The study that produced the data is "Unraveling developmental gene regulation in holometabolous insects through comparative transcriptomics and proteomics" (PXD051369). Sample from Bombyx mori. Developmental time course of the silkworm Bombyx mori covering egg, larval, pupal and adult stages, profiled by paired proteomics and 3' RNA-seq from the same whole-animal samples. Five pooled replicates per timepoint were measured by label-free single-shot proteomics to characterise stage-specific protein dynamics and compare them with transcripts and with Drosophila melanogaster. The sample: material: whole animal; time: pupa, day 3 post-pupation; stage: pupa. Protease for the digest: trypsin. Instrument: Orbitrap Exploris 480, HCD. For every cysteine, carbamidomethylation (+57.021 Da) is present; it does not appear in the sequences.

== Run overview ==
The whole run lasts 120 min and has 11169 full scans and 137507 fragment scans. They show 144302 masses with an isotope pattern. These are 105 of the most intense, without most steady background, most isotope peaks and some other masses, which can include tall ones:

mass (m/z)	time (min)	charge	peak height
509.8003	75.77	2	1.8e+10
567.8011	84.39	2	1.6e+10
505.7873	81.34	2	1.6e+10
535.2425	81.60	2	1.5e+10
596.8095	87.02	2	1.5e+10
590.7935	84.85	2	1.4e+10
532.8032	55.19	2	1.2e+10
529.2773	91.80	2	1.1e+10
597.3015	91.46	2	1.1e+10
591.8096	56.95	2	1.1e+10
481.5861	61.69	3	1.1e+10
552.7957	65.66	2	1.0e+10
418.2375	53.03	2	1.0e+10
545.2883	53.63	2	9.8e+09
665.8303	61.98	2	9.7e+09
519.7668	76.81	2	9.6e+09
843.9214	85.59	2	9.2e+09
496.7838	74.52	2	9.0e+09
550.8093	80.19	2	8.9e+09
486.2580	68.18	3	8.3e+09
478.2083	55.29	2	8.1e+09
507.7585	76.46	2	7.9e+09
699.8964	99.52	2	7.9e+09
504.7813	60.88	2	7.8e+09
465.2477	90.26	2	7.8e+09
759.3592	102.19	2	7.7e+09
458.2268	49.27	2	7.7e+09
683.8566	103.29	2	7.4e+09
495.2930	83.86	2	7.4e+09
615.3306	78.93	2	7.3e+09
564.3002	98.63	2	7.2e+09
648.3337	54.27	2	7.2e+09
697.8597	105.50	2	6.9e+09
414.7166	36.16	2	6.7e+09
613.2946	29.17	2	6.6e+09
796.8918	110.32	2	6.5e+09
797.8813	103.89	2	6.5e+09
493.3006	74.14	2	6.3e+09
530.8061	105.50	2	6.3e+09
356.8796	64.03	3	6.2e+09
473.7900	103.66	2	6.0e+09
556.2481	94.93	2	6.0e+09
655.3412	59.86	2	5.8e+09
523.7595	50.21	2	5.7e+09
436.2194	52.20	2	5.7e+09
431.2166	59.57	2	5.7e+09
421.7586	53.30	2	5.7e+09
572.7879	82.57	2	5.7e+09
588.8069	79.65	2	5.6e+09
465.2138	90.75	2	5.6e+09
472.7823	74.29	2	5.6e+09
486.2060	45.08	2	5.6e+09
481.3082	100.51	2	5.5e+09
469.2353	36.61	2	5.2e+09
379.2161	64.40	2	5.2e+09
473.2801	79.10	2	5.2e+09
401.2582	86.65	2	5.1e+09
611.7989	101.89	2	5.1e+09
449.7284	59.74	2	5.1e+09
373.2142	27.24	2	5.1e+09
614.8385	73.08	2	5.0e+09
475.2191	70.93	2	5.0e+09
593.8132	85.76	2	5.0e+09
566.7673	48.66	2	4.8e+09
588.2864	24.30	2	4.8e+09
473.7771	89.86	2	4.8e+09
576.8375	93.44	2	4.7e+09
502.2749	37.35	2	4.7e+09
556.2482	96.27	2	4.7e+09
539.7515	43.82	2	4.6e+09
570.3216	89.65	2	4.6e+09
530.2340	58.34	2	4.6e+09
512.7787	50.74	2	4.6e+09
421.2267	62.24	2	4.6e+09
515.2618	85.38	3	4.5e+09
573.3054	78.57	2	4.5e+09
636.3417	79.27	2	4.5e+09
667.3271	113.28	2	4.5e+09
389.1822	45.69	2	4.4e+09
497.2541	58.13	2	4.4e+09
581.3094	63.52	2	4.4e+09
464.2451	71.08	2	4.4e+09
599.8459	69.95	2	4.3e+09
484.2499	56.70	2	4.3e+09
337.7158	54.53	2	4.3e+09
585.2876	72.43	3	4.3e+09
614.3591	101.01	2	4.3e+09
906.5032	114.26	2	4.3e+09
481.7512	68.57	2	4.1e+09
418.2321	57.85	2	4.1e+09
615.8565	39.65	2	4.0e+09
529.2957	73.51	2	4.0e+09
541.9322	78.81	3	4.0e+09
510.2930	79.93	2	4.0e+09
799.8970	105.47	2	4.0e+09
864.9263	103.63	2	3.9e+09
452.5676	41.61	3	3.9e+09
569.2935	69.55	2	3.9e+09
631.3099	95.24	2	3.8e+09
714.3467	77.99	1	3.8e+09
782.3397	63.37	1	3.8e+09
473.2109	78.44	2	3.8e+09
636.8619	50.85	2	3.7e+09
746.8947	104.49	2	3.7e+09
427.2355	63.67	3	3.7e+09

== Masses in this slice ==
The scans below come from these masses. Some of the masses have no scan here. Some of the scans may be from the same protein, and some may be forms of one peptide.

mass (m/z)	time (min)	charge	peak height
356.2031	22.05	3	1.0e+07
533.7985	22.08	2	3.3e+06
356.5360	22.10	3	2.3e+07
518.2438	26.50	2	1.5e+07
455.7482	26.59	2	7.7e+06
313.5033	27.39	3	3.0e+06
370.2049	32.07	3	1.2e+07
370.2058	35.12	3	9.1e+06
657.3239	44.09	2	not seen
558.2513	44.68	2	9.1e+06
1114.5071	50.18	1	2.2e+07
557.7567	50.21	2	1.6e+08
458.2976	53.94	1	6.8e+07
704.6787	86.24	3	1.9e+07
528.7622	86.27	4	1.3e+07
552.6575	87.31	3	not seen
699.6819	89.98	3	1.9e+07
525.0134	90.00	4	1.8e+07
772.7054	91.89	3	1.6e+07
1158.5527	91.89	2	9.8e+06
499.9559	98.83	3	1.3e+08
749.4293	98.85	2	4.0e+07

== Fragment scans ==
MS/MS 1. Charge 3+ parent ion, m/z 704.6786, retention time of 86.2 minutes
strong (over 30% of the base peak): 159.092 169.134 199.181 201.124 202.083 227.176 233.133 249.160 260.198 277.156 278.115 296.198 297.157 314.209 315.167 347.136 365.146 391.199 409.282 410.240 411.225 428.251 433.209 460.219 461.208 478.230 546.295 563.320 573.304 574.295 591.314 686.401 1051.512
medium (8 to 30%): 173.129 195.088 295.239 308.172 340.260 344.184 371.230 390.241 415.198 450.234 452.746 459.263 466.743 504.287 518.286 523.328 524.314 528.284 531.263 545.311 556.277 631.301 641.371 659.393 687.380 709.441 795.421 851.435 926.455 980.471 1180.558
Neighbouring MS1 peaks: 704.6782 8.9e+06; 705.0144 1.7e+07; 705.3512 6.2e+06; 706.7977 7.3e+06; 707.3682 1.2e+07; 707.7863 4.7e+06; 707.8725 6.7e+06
Leading candidate: M[Oxidation]IGHLINHEAEFWEELK (prob. 0.99)
Protein: Chemosensory protein 5 (692615, Q3LBA3)
Interpreted peaks: 260.20 [y2]; 518.29 [y4]; 851.44 [y6]; 980.47 [y7]; 1051.51 [y8]; 1180.56 [y9]; 926.46 [y15²⁺]; 795.42 [b7]; 466.74 [b8²⁺]; 531.26 [b9²⁺]; 631.30 [b11²⁺]; 371.23 [y3-H2O]; 233.13 [a2]; 159.09 [immonium W]

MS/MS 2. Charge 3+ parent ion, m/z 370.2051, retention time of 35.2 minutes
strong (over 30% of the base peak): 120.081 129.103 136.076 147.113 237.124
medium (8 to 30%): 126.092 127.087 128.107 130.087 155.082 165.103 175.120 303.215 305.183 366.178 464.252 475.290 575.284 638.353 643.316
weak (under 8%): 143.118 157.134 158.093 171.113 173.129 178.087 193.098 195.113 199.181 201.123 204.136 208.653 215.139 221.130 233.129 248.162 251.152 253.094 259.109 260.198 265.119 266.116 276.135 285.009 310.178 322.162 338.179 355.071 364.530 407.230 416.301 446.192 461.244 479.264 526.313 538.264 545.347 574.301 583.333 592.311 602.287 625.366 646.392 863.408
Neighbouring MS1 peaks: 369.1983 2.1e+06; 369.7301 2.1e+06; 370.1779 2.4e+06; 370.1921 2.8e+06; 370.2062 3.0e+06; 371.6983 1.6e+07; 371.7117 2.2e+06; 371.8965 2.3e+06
Leading candidate: no peptide assigned

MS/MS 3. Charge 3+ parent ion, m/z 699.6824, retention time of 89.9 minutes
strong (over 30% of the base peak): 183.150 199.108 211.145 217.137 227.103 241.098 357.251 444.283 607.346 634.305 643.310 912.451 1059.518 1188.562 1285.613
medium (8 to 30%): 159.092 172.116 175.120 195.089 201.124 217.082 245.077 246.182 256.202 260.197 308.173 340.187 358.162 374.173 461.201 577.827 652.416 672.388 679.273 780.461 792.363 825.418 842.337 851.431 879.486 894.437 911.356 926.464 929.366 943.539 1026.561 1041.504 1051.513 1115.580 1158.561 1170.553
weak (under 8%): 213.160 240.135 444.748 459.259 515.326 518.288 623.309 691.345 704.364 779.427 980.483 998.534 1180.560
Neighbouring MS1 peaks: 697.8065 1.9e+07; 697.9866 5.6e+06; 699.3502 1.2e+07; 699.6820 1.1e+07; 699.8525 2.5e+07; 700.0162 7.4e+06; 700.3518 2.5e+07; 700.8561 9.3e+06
Leading candidate: MIGHLINHEAEFWEELK selected as M+1 (prob. 0.90)
Protein: Chemosensory protein 5 (692615, Q3LBA3)
Interpreted peaks: 260.20 [y2]; 518.29 [y4]; 704.36 [y5]; 851.43 [y6]; 980.48 [y7]; 1051.51 [y8]; 1180.56 [y9]; 926.46 [y15²⁺]; 779.43 [b7]; 623.31 [b11²⁺]; 217.14 [a2]; 159.09 [immonium W]

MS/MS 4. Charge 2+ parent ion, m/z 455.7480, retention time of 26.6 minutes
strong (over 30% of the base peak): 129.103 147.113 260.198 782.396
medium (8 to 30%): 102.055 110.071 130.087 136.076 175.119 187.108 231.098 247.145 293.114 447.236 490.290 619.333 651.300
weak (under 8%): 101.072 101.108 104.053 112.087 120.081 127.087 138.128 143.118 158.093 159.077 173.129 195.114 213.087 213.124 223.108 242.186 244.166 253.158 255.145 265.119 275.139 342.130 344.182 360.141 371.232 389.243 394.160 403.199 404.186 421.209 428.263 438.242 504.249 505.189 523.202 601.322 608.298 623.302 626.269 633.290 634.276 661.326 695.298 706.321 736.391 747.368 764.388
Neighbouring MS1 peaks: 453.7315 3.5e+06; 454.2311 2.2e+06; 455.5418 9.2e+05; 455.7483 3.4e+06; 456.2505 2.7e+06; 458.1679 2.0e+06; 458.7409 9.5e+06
Leading candidate: KYETELK (prob. 0.99)
Protein: Chemosensory protein 5 (692615, Q3LBA3)
Interpreted peaks: 147.11 [y1]; 260.20 [y2]; 389.24 [y3]; 490.29 [y4]; 619.33 [y5]; 782.40 [y6]; 421.21 [b3]; 651.30 [b5]; 764.39 [b6]; 129.10 [y1-H2O]; 130.09 [y1-NH3]; 242.19 [y2-H2O]; 371.23 [y3-H2O]; 601.32 [y5-H2O]; 275.14 [b2-NH3]; 403.20 [b3-H2O]; 404.19 [b3-NH3]; 504.25 [b4-H2O]; 633.29 [b5-H2O]; 634.28 [b5-NH3]; 101.11 [a1]; 623.30 [a5]; 736.39 [a6]; 447.24 [p-NH3²⁺]; 213.09 [int. ET-H2O]; 231.10 [int. ET]; 265.12 [int. YE-CO]; 293.11 [int. YE]; 342.13 [int. ETE-H2O]; 344.18 [int. TEL]; 360.14 [int. ETE]; 394.16 [int. YET]; 523.20 [int. YETE]; 102.06 [immonium E]; 136.08 [immonium Y]

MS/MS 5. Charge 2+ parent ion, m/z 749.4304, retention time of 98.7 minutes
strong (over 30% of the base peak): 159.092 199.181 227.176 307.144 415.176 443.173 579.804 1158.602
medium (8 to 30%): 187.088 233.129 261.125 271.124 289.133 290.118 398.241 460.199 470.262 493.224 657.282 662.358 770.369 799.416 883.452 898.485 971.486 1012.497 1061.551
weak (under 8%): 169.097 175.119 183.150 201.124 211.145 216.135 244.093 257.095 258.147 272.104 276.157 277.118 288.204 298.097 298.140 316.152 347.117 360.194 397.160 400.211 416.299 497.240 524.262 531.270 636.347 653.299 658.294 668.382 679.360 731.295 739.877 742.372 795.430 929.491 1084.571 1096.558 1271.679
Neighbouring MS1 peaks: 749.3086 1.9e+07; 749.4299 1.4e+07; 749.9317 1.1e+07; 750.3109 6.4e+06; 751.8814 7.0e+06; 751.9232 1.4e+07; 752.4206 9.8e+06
Leading candidate: LLIPYVHCILEK (prob. 0.99)
Protein: Chemosensory protein 5 (692615, Q3LBA3)
Interpreted peaks: 276.16 [y2]; 662.36 [y5]; 799.42 [y6]; 400.21 [y6²⁺]; 898.49 [y7]; 1061.55 [y8]; 1158.60 [y9]; 579.80 [y9²⁺]; 1271.68 [y10]; 636.35 [y10²⁺]; 227.18 [b2]; 258.15 [y2-H2O]; 199.18 [a2]; 360.19 [int. PYV]; 657.28 [int. PYVHC]; 770.37 [int. PYVHCI]

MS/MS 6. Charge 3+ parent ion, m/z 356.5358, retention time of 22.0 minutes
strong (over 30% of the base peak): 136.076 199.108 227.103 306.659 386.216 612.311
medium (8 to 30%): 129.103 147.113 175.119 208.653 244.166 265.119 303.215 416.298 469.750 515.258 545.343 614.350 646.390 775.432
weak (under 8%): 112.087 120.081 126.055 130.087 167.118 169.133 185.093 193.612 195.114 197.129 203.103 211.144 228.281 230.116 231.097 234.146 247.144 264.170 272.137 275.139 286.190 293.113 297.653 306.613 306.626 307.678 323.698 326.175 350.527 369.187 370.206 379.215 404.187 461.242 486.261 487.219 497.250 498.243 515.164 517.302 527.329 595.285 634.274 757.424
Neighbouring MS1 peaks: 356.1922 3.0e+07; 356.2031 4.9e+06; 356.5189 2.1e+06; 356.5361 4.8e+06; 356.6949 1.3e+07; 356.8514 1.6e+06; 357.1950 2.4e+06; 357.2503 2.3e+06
Leading candidate: KYETELKR selected as M+1 (prob. 0.99)
Protein: Chemosensory protein 5 (692615, Q3LBA3)
Interpreted peaks: 175.12 [y1]; 303.22 [y2]; 416.30 [y3]; 208.65 [y3²⁺]; 545.34 [y4]; 646.39 [y5]; 323.70 [y5²⁺]; 775.43 [y6]; 469.75 [y7²⁺]; 286.19 [y2-NH3]; 527.33 [y4-H2O]; 757.42 [y6-H2O]; 379.22 [y6-H2O²⁺]; 461.24 [y7-NH3²⁺]; 275.14 [b2-NH3]; 634.27 [b5-NH3]; 264.17 [a2]; 350.53 [p-NH3³⁺]; 112.09 [immonium R-NH3]; 136.08 [immonium Y]

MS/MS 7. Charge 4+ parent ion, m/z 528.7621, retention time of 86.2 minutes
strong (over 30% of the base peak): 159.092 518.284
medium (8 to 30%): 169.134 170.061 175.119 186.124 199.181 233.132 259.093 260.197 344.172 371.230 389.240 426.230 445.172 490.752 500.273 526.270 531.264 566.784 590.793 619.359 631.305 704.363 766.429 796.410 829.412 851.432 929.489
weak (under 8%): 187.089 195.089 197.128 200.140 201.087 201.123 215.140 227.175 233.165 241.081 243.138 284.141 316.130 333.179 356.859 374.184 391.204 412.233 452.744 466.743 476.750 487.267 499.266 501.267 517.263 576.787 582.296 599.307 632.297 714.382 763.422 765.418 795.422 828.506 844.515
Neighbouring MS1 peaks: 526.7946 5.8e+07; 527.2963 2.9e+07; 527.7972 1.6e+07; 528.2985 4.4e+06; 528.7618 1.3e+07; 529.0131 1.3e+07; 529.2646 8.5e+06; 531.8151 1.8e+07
The same neutral mass as scan 1, in a different charge state and at about the same time. Recurring here: scan 1's b7, b8²⁺, b9²⁺, b11²⁺, y2, y4 and y6.
Leading candidate: M[Oxidation]IGHLINHEAEFWEELK (prob. 0.99)
Protein: Chemosensory protein 5 (692615, Q3LBA3)
Interpreted peaks: 260.20 [y2]; 389.24 [y3]; 518.28 [y4]; 704.36 [y5]; 851.43 [y6]; 829.41 [y13²⁺]; 795.42 [b7]; 466.74 [b8²⁺]; 531.26 [b9²⁺]; 566.78 [b10²⁺]; 631.31 [b11²⁺]; 371.23 [y3-H2O]; 500.27 [y4-H2O]; 344.17 [y5-NH3²⁺]; 197.13 [b2-CH4SO]; 233.13 [a2]; 195.09 [int. GH]; 199.18 [int. LI-CO]; 201.09 [int. EA]; 227.18 [int. LI]; 241.08 [int. EE-H2O]; 259.09 [int. EE]; 316.13 [int. WE]; 445.17 [int. WEE]; 159.09 [immonium W]

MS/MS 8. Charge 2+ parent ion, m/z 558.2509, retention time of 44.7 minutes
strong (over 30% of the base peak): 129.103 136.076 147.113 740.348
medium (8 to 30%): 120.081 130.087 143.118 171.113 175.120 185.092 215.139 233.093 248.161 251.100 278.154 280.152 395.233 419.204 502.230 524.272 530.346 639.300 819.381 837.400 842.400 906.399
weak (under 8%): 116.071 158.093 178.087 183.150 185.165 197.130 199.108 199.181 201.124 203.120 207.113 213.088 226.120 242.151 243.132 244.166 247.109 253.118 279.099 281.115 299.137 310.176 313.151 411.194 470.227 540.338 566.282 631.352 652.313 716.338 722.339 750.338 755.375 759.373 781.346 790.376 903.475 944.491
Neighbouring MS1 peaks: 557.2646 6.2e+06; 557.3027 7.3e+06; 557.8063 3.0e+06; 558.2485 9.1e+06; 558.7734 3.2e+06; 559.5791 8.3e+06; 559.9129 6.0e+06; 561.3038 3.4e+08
Leading candidate: YDPTN[Deamidated]EFTK (prob. 0.99)
Protein: Chemosensory protein 5 (692615, Q3LBA3)
Interpreted peaks: 147.11 [y1]; 248.16 [y2]; 395.23 [y3]; 524.27 [y4]; 639.30 [y5]; 740.35 [y6]; 837.40 [y7]; 419.20 [y7²⁺]; 279.10 [b2]; 129.10 [y1-H2O]; 130.09 [y1-NH3]; 722.34 [y6-H2O]; 171.11 [int. PT-CO]; 185.09 [int. DP-CO]; 199.11 [int. PT]; 213.09 [int. DP]; 120.08 [immonium F]; 136.08 [immonium Y]

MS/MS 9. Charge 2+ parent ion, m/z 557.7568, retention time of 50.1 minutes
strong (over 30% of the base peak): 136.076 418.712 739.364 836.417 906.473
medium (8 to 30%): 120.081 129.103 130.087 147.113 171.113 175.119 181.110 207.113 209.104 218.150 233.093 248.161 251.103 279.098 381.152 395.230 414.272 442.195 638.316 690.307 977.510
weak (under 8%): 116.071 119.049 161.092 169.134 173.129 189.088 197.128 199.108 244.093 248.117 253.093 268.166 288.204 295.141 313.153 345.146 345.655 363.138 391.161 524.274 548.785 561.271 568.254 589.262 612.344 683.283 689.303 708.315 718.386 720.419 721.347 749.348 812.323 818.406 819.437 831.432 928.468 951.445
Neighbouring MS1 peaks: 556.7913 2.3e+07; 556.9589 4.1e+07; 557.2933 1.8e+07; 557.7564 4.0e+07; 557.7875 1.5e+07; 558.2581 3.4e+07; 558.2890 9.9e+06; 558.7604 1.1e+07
Relative to scan 8, the neutral mass is about 0.99 Da lighter. Recurring here: scan 8's b2, y1, y2, y3 and y4. Shifted by that mass, divided by the ion's charge: scan 8's y5 to 638.32, y6 to 739.36, y7 to 836.42, y7²⁺ to 418.71.
Leading candidate: YDPTNEFTK (prob. 0.99)
Protein: Chemosensory protein 5 (692615, Q3LBA3)
Interpreted peaks: 147.11 [y1]; 248.16 [y2]; 395.23 [y3]; 524.27 [y4]; 638.32 [y5]; 739.36 [y6]; 836.42 [y7]; 418.71 [y7²⁺]; 951.45 [y8]; 279.10 [b2]; 129.10 [y1-H2O]; 130.09 [y1-NH3]; 721.35 [y6-H2O]; 818.41 [y7-H2O]; 251.10 [a2]; 171.11 [int. PT-CO]; 199.11 [int. PT]; 244.09 [int. NE]; 295.14 [int. PTN-H2O]; 313.15 [int. PTN]; 391.16 [int. NEF]; 442.20 [int. PTNE]; 589.26 [int. PTNEF]; 690.31 [int. PTNEFT]; 120.08 [immonium F]; 136.08 [immonium Y]

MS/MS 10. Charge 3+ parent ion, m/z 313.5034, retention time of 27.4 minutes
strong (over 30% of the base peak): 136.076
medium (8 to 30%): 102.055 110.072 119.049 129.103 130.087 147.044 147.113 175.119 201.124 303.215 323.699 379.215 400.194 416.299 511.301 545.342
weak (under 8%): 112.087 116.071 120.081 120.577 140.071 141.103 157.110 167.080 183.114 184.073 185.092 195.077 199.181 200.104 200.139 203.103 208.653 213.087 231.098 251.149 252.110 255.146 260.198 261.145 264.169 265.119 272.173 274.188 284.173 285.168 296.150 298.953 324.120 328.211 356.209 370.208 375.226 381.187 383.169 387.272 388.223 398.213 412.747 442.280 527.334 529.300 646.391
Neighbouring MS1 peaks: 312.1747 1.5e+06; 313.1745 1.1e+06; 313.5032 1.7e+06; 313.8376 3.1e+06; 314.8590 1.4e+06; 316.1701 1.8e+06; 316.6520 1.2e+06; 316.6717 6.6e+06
Leading candidate: YETELKR (prob. 0.99)
Protein: Chemosensory protein 5 (692615, Q3LBA3)
Interpreted peaks: 175.12 [y1]; 303.22 [y2]; 416.30 [y3]; 208.65 [y3²⁺]; 545.34 [y4]; 646.39 [y5]; 323.70 [y5²⁺]; 388.22 [y6²⁺]; 157.11 [y1-H2O]; 200.14 [y3-NH3²⁺]; 527.33 [y4-H2O]; 264.17 [y4-H2O²⁺]; 379.22 [y6-H2O²⁺]; 265.12 [a2]; 203.10 [int. ET-CO]; 213.09 [int. ET-H2O]; 231.10 [int. ET]; 102.06 [immonium E]; 112.09 [immonium R-NH3]; 136.08 [immonium Y]

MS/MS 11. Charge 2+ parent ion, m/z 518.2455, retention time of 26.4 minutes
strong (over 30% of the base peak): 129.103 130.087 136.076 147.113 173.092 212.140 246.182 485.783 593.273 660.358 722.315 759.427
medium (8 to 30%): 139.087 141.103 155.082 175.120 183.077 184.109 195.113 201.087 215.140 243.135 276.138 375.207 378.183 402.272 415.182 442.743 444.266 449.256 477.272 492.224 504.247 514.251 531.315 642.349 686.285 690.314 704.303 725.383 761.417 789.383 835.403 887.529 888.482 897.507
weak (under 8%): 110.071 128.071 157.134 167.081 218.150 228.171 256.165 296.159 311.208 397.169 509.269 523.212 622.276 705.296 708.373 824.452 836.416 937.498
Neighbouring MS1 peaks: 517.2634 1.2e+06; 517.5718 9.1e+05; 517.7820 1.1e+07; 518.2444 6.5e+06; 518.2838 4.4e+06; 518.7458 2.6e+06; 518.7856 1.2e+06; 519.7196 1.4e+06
Leading candidate: EALETNCAK (prob. 0.99)
Protein: Chemosensory protein 5 (692615, Q3LBA3)
Interpreted peaks: 147.11 [y1]; 218.15 [y2]; 378.18 [y3]; 492.22 [y4]; 593.27 [y5]; 722.32 [y6]; 835.40 [y7]; 201.09 [b2]; 129.10 [y1-H2O]; 130.09 [y1-NH3]; 704.30 [y6-H2O]; 705.30 [y6-NH3]; 183.08 [b2-H2O]; 296.16 [b3-H2O]; 173.09 [a2]
Further peaks fit a co-eluting peptide: M[Oxidation]KVEEGVVK (2+), giving 246.18 [y2]; 276.14 [b2]; 375.21 [b3]; 402.27 [y4]; 504.25 [b4]; 531.32 [y5]; 660.36 [y6]; 690.31 [b6]; 759.43 [y7]; 789.38 [b7]

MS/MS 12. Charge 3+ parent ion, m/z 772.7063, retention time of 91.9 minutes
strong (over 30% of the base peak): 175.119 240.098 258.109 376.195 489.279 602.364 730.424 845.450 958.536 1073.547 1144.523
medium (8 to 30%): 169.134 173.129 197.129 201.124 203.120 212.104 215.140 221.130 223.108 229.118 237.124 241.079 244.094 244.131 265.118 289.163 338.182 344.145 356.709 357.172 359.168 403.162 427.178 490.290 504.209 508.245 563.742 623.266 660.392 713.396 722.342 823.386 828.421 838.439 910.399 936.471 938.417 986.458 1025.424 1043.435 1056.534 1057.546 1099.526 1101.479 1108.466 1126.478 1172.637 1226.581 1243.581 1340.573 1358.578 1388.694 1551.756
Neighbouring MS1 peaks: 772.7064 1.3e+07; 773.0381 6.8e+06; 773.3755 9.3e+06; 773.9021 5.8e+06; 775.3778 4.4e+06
Leading candidate: EQYTDKYDTVDLDQLISNR (prob. 0.99)
Protein: Chemosensory protein 5 (692615, Q3LBA3)
Interpreted peaks: 175.12 [y1]; 289.16 [y2]; 376.20 [y3]; 489.28 [y4]; 602.36 [y5]; 730.42 [y6]; 845.45 [y7]; 958.54 [y8]; 1172.64 [y10]; 1388.69 [y12]; 1551.76 [y13]; 258.11 [b2]; 1043.44 [b8]; 1358.58 [b11]; 359.17 [y3-NH3]; 713.40 [y6-NH3]; 356.71 [y6-H2O²⁺]; 828.42 [y7-NH3]; 1056.53 [y9-NH3]; 240.10 [b2-H2O]; 403.16 [b3-H2O]; 504.21 [b4-H2O]; 910.40 [b7-H2O]; 1025.42 [b8-H2O]; 1126.48 [b9-H2O]; 563.74 [b9-H2O²⁺]; 1340.57 [b11-H2O]; 173.13 [int. TV-CO]; 201.12 [int. TV]; 229.12 [int. DL]; 237.12 [int. YT-CO]; 244.09 [int. DQ]; 244.13 [int. DK]; 265.12 [int. YT]; 344.15 [int. DLD]; 508.25 [int. YTDK]

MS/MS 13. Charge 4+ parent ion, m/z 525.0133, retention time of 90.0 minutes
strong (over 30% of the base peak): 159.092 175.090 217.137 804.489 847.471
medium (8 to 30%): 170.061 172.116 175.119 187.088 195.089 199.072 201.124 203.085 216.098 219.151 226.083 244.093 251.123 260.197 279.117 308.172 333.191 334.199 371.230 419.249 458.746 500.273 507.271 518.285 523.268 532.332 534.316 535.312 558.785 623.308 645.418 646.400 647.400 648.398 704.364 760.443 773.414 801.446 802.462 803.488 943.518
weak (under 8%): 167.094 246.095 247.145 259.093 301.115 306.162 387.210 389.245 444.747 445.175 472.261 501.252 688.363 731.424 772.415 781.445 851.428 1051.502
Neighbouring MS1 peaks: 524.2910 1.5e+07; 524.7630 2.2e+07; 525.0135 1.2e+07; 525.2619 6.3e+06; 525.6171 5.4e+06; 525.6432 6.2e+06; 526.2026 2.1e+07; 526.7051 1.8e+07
Leading candidate: MIGHLINHEAEFWEELK selected as M+1 (prob. 0.99)
Protein: Chemosensory protein 5 (692615, Q3LBA3)
Interpreted peaks: 260.20 [y2]; 389.25 [y3]; 518.29 [y4]; 704.36 [y5]; 851.43 [y6]; 1051.50 [y8]; 333.19 [b6²⁺]; 458.75 [b8²⁺]; 306.16 [b8³⁺]; 523.27 [b9²⁺]; 558.79 [b10²⁺]; 623.31 [b11²⁺]; 371.23 [y3-H2O]; 500.27 [y4-H2O]; 501.25 [y4-NH3]; 217.14 [a2]; 308.17 [int. IGH]; 445.18 [int. WEE]; 159.09 [immonium W]

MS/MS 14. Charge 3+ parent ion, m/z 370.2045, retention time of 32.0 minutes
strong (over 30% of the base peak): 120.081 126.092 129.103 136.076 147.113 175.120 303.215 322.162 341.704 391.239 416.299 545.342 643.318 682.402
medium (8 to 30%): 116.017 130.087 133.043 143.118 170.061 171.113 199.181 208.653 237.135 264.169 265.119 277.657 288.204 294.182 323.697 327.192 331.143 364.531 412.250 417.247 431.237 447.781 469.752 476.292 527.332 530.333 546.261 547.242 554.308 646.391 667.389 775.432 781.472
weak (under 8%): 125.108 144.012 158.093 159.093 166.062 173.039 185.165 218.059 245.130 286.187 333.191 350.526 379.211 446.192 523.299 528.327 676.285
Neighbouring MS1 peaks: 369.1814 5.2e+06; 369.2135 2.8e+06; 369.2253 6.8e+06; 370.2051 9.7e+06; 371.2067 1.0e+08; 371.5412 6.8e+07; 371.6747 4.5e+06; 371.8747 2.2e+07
Compared with scan 10, this peptide measures about 170.10 Da heavier. The peaks in common include that scan's y1, y2, y3, y3²⁺, y4, y5 and y5²⁺.
Leading candidate: [Acetyl]-KYETELKR (prob. 0.90)
Protein: Chemosensory protein 5 (692615, Q3LBA3)
Interpreted peaks: 175.12 [y1]; 303.22 [y2]; 416.30 [y3]; 208.65 [y3²⁺]; 545.34 [y4]; 646.39 [y5]; 323.70 [y5²⁺]; 775.43 [y6]; 469.75 [y7²⁺]; 171.11 [b1]; 158.09 [y1-NH3]; 286.19 [y2-NH3]; 527.33 [y4-H2O]; 264.17 [y4-H2O²⁺]; 379.21 [y6-H2O²⁺]; 446.19 [b3-NH3]; 546.26 [b4-H2O]; 547.24 [b4-NH3]; 676.29 [b5-NH3]; 143.12 [a1]; 364.53 [p-NH3³⁺]; 136.08 [immonium Y]

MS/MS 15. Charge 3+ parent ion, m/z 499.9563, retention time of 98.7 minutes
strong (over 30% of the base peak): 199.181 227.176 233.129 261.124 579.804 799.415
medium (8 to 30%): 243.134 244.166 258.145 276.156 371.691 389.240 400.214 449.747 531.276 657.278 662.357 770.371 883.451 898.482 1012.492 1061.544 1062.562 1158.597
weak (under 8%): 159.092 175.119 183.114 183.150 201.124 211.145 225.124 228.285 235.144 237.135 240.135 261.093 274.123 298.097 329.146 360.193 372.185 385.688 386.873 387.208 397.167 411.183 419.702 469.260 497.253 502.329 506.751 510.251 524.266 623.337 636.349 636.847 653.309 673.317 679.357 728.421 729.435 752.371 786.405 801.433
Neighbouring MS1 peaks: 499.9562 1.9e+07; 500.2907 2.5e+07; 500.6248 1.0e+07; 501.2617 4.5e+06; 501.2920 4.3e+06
Same neutral mass as scan 5, at another charge and at about the same time. Recurring here: scan 5's y5, y6, y6²⁺, y7, y8, y9, y9²⁺ and y10²⁺.
Leading candidate: LLIPYVHCILEK (prob. 0.99)
Protein: Chemosensory protein 5 (692615, Q3LBA3)
Interpreted peaks: 276.16 [y2]; 389.24 [y3]; 502.33 [y4]; 662.36 [y5]; 799.42 [y6]; 400.21 [y6²⁺]; 898.48 [y7]; 449.75 [y7²⁺]; 1061.54 [y8]; 531.28 [y8²⁺]; 1158.60 [y9]; 579.80 [y9²⁺]; 386.87 [y9³⁺]; 636.35 [y10²⁺]; 227.18 [b2]; 258.15 [y2-H2O]; 199.18 [a2]; 183.15 [int. IP-CO]; 211.15 [int. IP]; 225.12 [int. LE-H2O]; 233.13 [int. PY-CO]; 237.14 [int. VH]; 243.13 [int. LE]; 261.12 [int. PY]; 274.12 [int. CI]; 298.10 [int. HC]; 360.19 [int. PYV]; 387.21 [int. CIL]; 397.17 [int. VHC]; 411.18 [int. HCI]; 497.25 [int. PYVH]; 510.25 [int. VHCI]; 524.27 [int. HCIL]; 770.37 [int. PYVHCI]; 636.85 [y10²⁺ iso1]

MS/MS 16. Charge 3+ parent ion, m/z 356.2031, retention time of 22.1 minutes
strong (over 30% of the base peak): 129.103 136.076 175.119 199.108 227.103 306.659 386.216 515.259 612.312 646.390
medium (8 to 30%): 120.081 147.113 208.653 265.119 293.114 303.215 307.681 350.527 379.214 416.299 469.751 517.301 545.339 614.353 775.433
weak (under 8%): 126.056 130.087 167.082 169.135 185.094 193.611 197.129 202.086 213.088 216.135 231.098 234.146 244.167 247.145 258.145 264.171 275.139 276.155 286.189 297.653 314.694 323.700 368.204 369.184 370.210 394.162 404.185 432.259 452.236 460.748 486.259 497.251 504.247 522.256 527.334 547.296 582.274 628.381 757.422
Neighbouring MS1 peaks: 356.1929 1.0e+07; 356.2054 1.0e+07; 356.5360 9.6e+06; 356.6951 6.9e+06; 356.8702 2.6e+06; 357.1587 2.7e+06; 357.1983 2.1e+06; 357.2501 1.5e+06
Relative to scan 14, the neutral mass is about 42.00 Da lighter. Recurring here: scan 14's y2, y3, y3²⁺, y4, y5, y5²⁺, y6 and y7²⁺.
Leading candidate: KYETELKR (prob. 0.99)
Protein: Chemosensory protein 5 (692615, Q3LBA3)
Interpreted peaks: 175.12 [y1]; 303.22 [y2]; 416.30 [y3]; 208.65 [y3²⁺]; 545.34 [y4]; 646.39 [y5]; 323.70 [y5²⁺]; 216.14 [y5³⁺]; 775.43 [y6]; 469.75 [y7²⁺]; 522.26 [b4]; 286.19 [y2-NH3]; 527.33 [y4-H2O]; 628.38 [y5-H2O]; 314.69 [y5-H2O²⁺]; 757.42 [y6-H2O]; 379.21 [y6-H2O²⁺]; 460.75 [y7-H2O²⁺]; 275.14 [b2-NH3]; 404.19 [b3-NH3]; 504.25 [b4-H2O]; 264.17 [a2]; 350.53 [p-NH3³⁺]; 394.16 [int. YET]; 136.08 [immonium Y]

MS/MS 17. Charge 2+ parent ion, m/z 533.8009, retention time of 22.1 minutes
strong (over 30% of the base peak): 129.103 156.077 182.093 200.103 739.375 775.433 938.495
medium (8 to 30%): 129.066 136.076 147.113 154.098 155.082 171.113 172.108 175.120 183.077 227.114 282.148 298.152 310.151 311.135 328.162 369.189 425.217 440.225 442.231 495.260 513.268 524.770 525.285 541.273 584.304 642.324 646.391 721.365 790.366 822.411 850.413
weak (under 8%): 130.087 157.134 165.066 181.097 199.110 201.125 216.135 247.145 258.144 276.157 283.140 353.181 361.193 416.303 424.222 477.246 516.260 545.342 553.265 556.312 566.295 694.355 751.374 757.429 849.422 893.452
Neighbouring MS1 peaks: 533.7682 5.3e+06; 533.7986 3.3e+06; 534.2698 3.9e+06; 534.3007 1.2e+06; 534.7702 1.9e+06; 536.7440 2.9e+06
Same neutral mass as scan 16, in a different charge state and at about the same time. The peaks in common include that scan's y1, y3, y4, y5 and y6.
Leading candidate: KYETELKR (prob. 0.99)
Protein: Chemosensory protein 5 (692615, Q3LBA3)
Interpreted peaks: 175.12 [y1]; 416.30 [y3]; 545.34 [y4]; 646.39 [y5]; 775.43 [y6]; 938.50 [y7]; 757.43 [y6-H2O]; 525.29 [p-NH3²⁺]; 136.08 [immonium Y]
Further peaks fit a co-eluting peptide: QAQPTTAAAAH (2+), giving 156.08 [y1]; 200.10 [b2]; 227.11 [y2]; 298.15 [y3]; 328.16 [b3]; 369.19 [y4]; 425.22 [b4]; 440.23 [y5]; 541.27 [y6]; 642.32 [y7]; 739.38 [y8]

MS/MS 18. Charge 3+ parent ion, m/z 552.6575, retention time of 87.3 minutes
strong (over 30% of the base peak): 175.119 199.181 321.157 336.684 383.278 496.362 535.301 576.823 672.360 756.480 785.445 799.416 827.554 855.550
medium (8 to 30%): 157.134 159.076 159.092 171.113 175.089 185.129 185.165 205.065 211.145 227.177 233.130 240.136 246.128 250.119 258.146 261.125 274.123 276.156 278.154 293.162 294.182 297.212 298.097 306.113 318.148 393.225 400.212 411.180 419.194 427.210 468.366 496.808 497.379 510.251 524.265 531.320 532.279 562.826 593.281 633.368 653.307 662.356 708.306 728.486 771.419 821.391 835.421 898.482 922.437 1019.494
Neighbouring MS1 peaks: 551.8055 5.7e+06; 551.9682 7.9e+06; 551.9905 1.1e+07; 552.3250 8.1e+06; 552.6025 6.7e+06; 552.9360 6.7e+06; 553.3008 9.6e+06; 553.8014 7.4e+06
Leading candidate: RLLIPYVHCILEK selected as M+2 (prob. 0.99)
Protein: Chemosensory protein 5 (692615, Q3LBA3)
Interpreted peaks: 276.16 [y2]; 662.36 [y5]; 799.42 [y6]; 400.21 [y6²⁺]; 898.48 [y7]; 383.28 [b3]; 496.36 [b4]; 297.21 [b5²⁺]; 756.48 [b6]; 855.55 [b7]; 496.81 [b8²⁺]; 576.82 [b9²⁺]; 633.37 [b10²⁺]; 258.15 [y2-H2O]; 468.37 [a4]; 728.49 [a6]; 827.55 [a7]; 411.18 [int. HCI]; 510.25 [int. VHCI]; 524.27 [int. HCIL]

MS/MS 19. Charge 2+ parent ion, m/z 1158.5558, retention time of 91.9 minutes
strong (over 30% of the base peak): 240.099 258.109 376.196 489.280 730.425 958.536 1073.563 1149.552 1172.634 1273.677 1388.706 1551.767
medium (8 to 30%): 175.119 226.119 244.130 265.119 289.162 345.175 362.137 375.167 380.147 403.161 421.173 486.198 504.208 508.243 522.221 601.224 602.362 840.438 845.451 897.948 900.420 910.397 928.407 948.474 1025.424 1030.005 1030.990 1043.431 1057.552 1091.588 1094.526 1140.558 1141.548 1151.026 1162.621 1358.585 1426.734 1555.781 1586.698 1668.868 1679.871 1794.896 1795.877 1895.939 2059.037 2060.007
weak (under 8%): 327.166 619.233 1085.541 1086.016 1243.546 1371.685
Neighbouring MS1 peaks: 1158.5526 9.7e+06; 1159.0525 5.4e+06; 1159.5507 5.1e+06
The same neutral mass as scan 12, in a different charge state and at about the same time. The peaks in common include scan 12's y4, y5, y6, y7, y8, y10, y12 and y13.
Leading candidate: EQYTDKYDTVDLDQLISNR (prob. 0.99)
Protein: Chemosensory protein 5 (692615, Q3LBA3)
Interpreted peaks: 175.12 [y1]; 289.16 [y2]; 376.20 [y3]; 489.28 [y4]; 602.36 [y5]; 730.43 [y6]; 845.45 [y7]; 958.54 [y8]; 1073.56 [y9]; 1172.63 [y10]; 1273.68 [y11]; 1388.71 [y12]; 1551.77 [y13]; 1679.87 [y14]; 840.44 [y14²⁺]; 1794.90 [y15]; 897.95 [y15²⁺]; 1895.94 [y16]; 948.47 [y16²⁺]; 1030.01 [y17²⁺]; 258.11 [b2]; 421.17 [b3]; 522.22 [b4]; 928.41 [b7]; 1043.43 [b8]; 1243.55 [b10]; 1358.59 [b11]; 1586.70 [b13]; 1371.69 [y12-NH3]; 240.10 [b2-H2O]; 403.16 [b3-H2O]; 504.21 [b4-H2O]; 619.23 [b5-H2O]; 910.40 [b7-H2O]; 1025.42 [b8-H2O]; 1149.55 [p-H2O²⁺]; 244.13 [int. DK]; 265.12 [int. YT]; 362.14 [int. YTD-H2O]; 380.15 [int. YTD]; 508.24 [int. YTDK]

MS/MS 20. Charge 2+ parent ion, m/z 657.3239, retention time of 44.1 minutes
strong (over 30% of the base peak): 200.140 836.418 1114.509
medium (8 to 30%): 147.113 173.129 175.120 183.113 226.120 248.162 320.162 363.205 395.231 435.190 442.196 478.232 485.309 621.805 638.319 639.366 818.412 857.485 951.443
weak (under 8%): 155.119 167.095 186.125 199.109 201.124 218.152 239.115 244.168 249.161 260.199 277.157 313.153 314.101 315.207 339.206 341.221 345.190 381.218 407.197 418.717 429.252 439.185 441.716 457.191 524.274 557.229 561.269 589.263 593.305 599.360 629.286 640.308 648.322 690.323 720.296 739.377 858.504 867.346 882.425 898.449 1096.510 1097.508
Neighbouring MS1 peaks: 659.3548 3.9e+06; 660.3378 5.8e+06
Relative to scan 9, this peptide measures about 199.13 Da heavier. The peaks in common include that scan's y1, y2, y3, y4, y5, y7, y7²⁺ and y8. Shifted by that mass: scan 9's b2 to 478.23 (b4 here).
Leading candidate: AKYDPTNEFTK (prob. 0.99)
Protein: Chemosensory protein 5 (692615, Q3LBA3)
Interpreted peaks: 147.11 [y1]; 248.16 [y2]; 395.23 [y3]; 524.27 [y4]; 638.32 [y5]; 836.42 [y7]; 418.72 [y7²⁺]; 951.44 [y8]; 1114.51 [y9]; 621.81 [y10²⁺]; 200.14 [b2]; 363.21 [b3]; 478.23 [b4]; 818.41 [y7-H2O]; 1096.51 [y9-H2O]; 183.11 [b2-NH3]; 345.19 [b3-H2O]; 648.32 [p-H2O²⁺]; 199.11 [int. PT]; 313.15 [int. PTN]; 407.20 [int. KYD]; 442.20 [int. PTNE]; 589.26 [int. PTNEF]; 1097.51 [y9-H2O iso1]

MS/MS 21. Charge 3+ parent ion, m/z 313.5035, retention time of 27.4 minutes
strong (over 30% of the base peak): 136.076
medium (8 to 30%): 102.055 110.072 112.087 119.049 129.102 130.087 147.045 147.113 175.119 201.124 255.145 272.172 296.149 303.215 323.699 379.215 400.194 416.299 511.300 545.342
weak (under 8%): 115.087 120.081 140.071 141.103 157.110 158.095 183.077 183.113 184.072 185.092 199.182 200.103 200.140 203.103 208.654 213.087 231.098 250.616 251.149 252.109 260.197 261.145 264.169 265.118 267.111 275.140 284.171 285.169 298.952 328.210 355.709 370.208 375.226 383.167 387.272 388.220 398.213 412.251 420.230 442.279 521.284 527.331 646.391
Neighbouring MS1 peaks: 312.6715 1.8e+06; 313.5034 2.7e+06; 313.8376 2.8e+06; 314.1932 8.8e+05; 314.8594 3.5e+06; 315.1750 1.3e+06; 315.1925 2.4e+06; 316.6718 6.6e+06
Same precursor as scan 10 and at about the same time. The peaks in common include that scan's y1, y2, y3, y3²⁺, y4, y5, y5²⁺ and y6²⁺.
Leading candidate: YETELKR (prob. 0.99)
Protein: Chemosensory protein 5 (692615, Q3LBA3)
Interpreted peaks: 175.12 [y1]; 303.22 [y2]; 416.30 [y3]; 208.65 [y3²⁺]; 545.34 [y4]; 646.39 [y5]; 323.70 [y5²⁺]; 388.22 [y6²⁺]; 157.11 [y1-H2O]; 158.10 [y1-NH3]; 200.14 [y3-NH3²⁺]; 527.33 [y4-H2O]; 264.17 [y4-H2O²⁺]; 379.22 [y6-H2O²⁺]; 265.12 [a2]; 203.10 [int. ET-CO]; 213.09 [int. ET-H2O]; 231.10 [int. ET]; 102.06 [immonium E]; 112.09 [immonium R-NH3]; 136.08 [immonium Y]

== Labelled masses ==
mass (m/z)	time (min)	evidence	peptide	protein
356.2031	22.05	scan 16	KYETELKR	Chemosensory protein 5 (Q3LBA3)
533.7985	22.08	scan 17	KYETELKR	Chemosensory protein 5 (Q3LBA3)
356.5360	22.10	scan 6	KYETELKR selected as M+1	Chemosensory protein 5 (Q3LBA3)
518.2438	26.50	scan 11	EALETNCAK	Chemosensory protein 5 (Q3LBA3)
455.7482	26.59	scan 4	KYETELK	Chemosensory protein 5 (Q3LBA3)
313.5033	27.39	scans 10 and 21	YETELKR	Chemosensory protein 5 (Q3LBA3)
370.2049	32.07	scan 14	[Acetyl]-KYETELKR	Chemosensory protein 5 (Q3LBA3)
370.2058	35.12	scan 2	unassigned	-
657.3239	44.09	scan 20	AKYDPTNEFTK	Chemosensory protein 5 (Q3LBA3)
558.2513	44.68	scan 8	YDPTN[Deamidated]EFTK	Chemosensory protein 5 (Q3LBA3)
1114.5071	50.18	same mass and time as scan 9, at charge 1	YDPTNEFTK	Chemosensory protein 5 (Q3LBA3)
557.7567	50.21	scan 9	YDPTNEFTK	Chemosensory protein 5 (Q3LBA3)
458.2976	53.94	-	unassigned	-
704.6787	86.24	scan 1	M[Oxidation]IGHLINHEAEFWEELK	Chemosensory protein 5 (Q3LBA3)
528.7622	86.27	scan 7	M[Oxidation]IGHLINHEAEFWEELK	Chemosensory protein 5 (Q3LBA3)
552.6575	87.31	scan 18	RLLIPYVHCILEK selected as M+2	Chemosensory protein 5 (Q3LBA3)
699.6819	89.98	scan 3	MIGHLINHEAEFWEELK selected as M+1	Chemosensory protein 5 (Q3LBA3)
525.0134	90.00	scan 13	MIGHLINHEAEFWEELK selected as M+1	Chemosensory protein 5 (Q3LBA3)
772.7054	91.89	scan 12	EQYTDKYDTVDLDQLISNR	Chemosensory protein 5 (Q3LBA3)
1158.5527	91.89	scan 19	EQYTDKYDTVDLDQLISNR	Chemosensory protein 5 (Q3LBA3)
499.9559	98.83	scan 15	LLIPYVHCILEK	Chemosensory protein 5 (Q3LBA3)
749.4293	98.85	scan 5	LLIPYVHCILEK	Chemosensory protein 5 (Q3LBA3)

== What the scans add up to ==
- Scans 1, 3, 4, 5, 6, 7, 8, 9, 10, 11, 12, 13, 14, 15, 16, 17, 18, 19, 20 and 21: 10 peptides of Chemosensory protein 5 (692615, Q3LBA3). These scans cover residues 20-51, 67-75 and 87-122 of its 125 residues.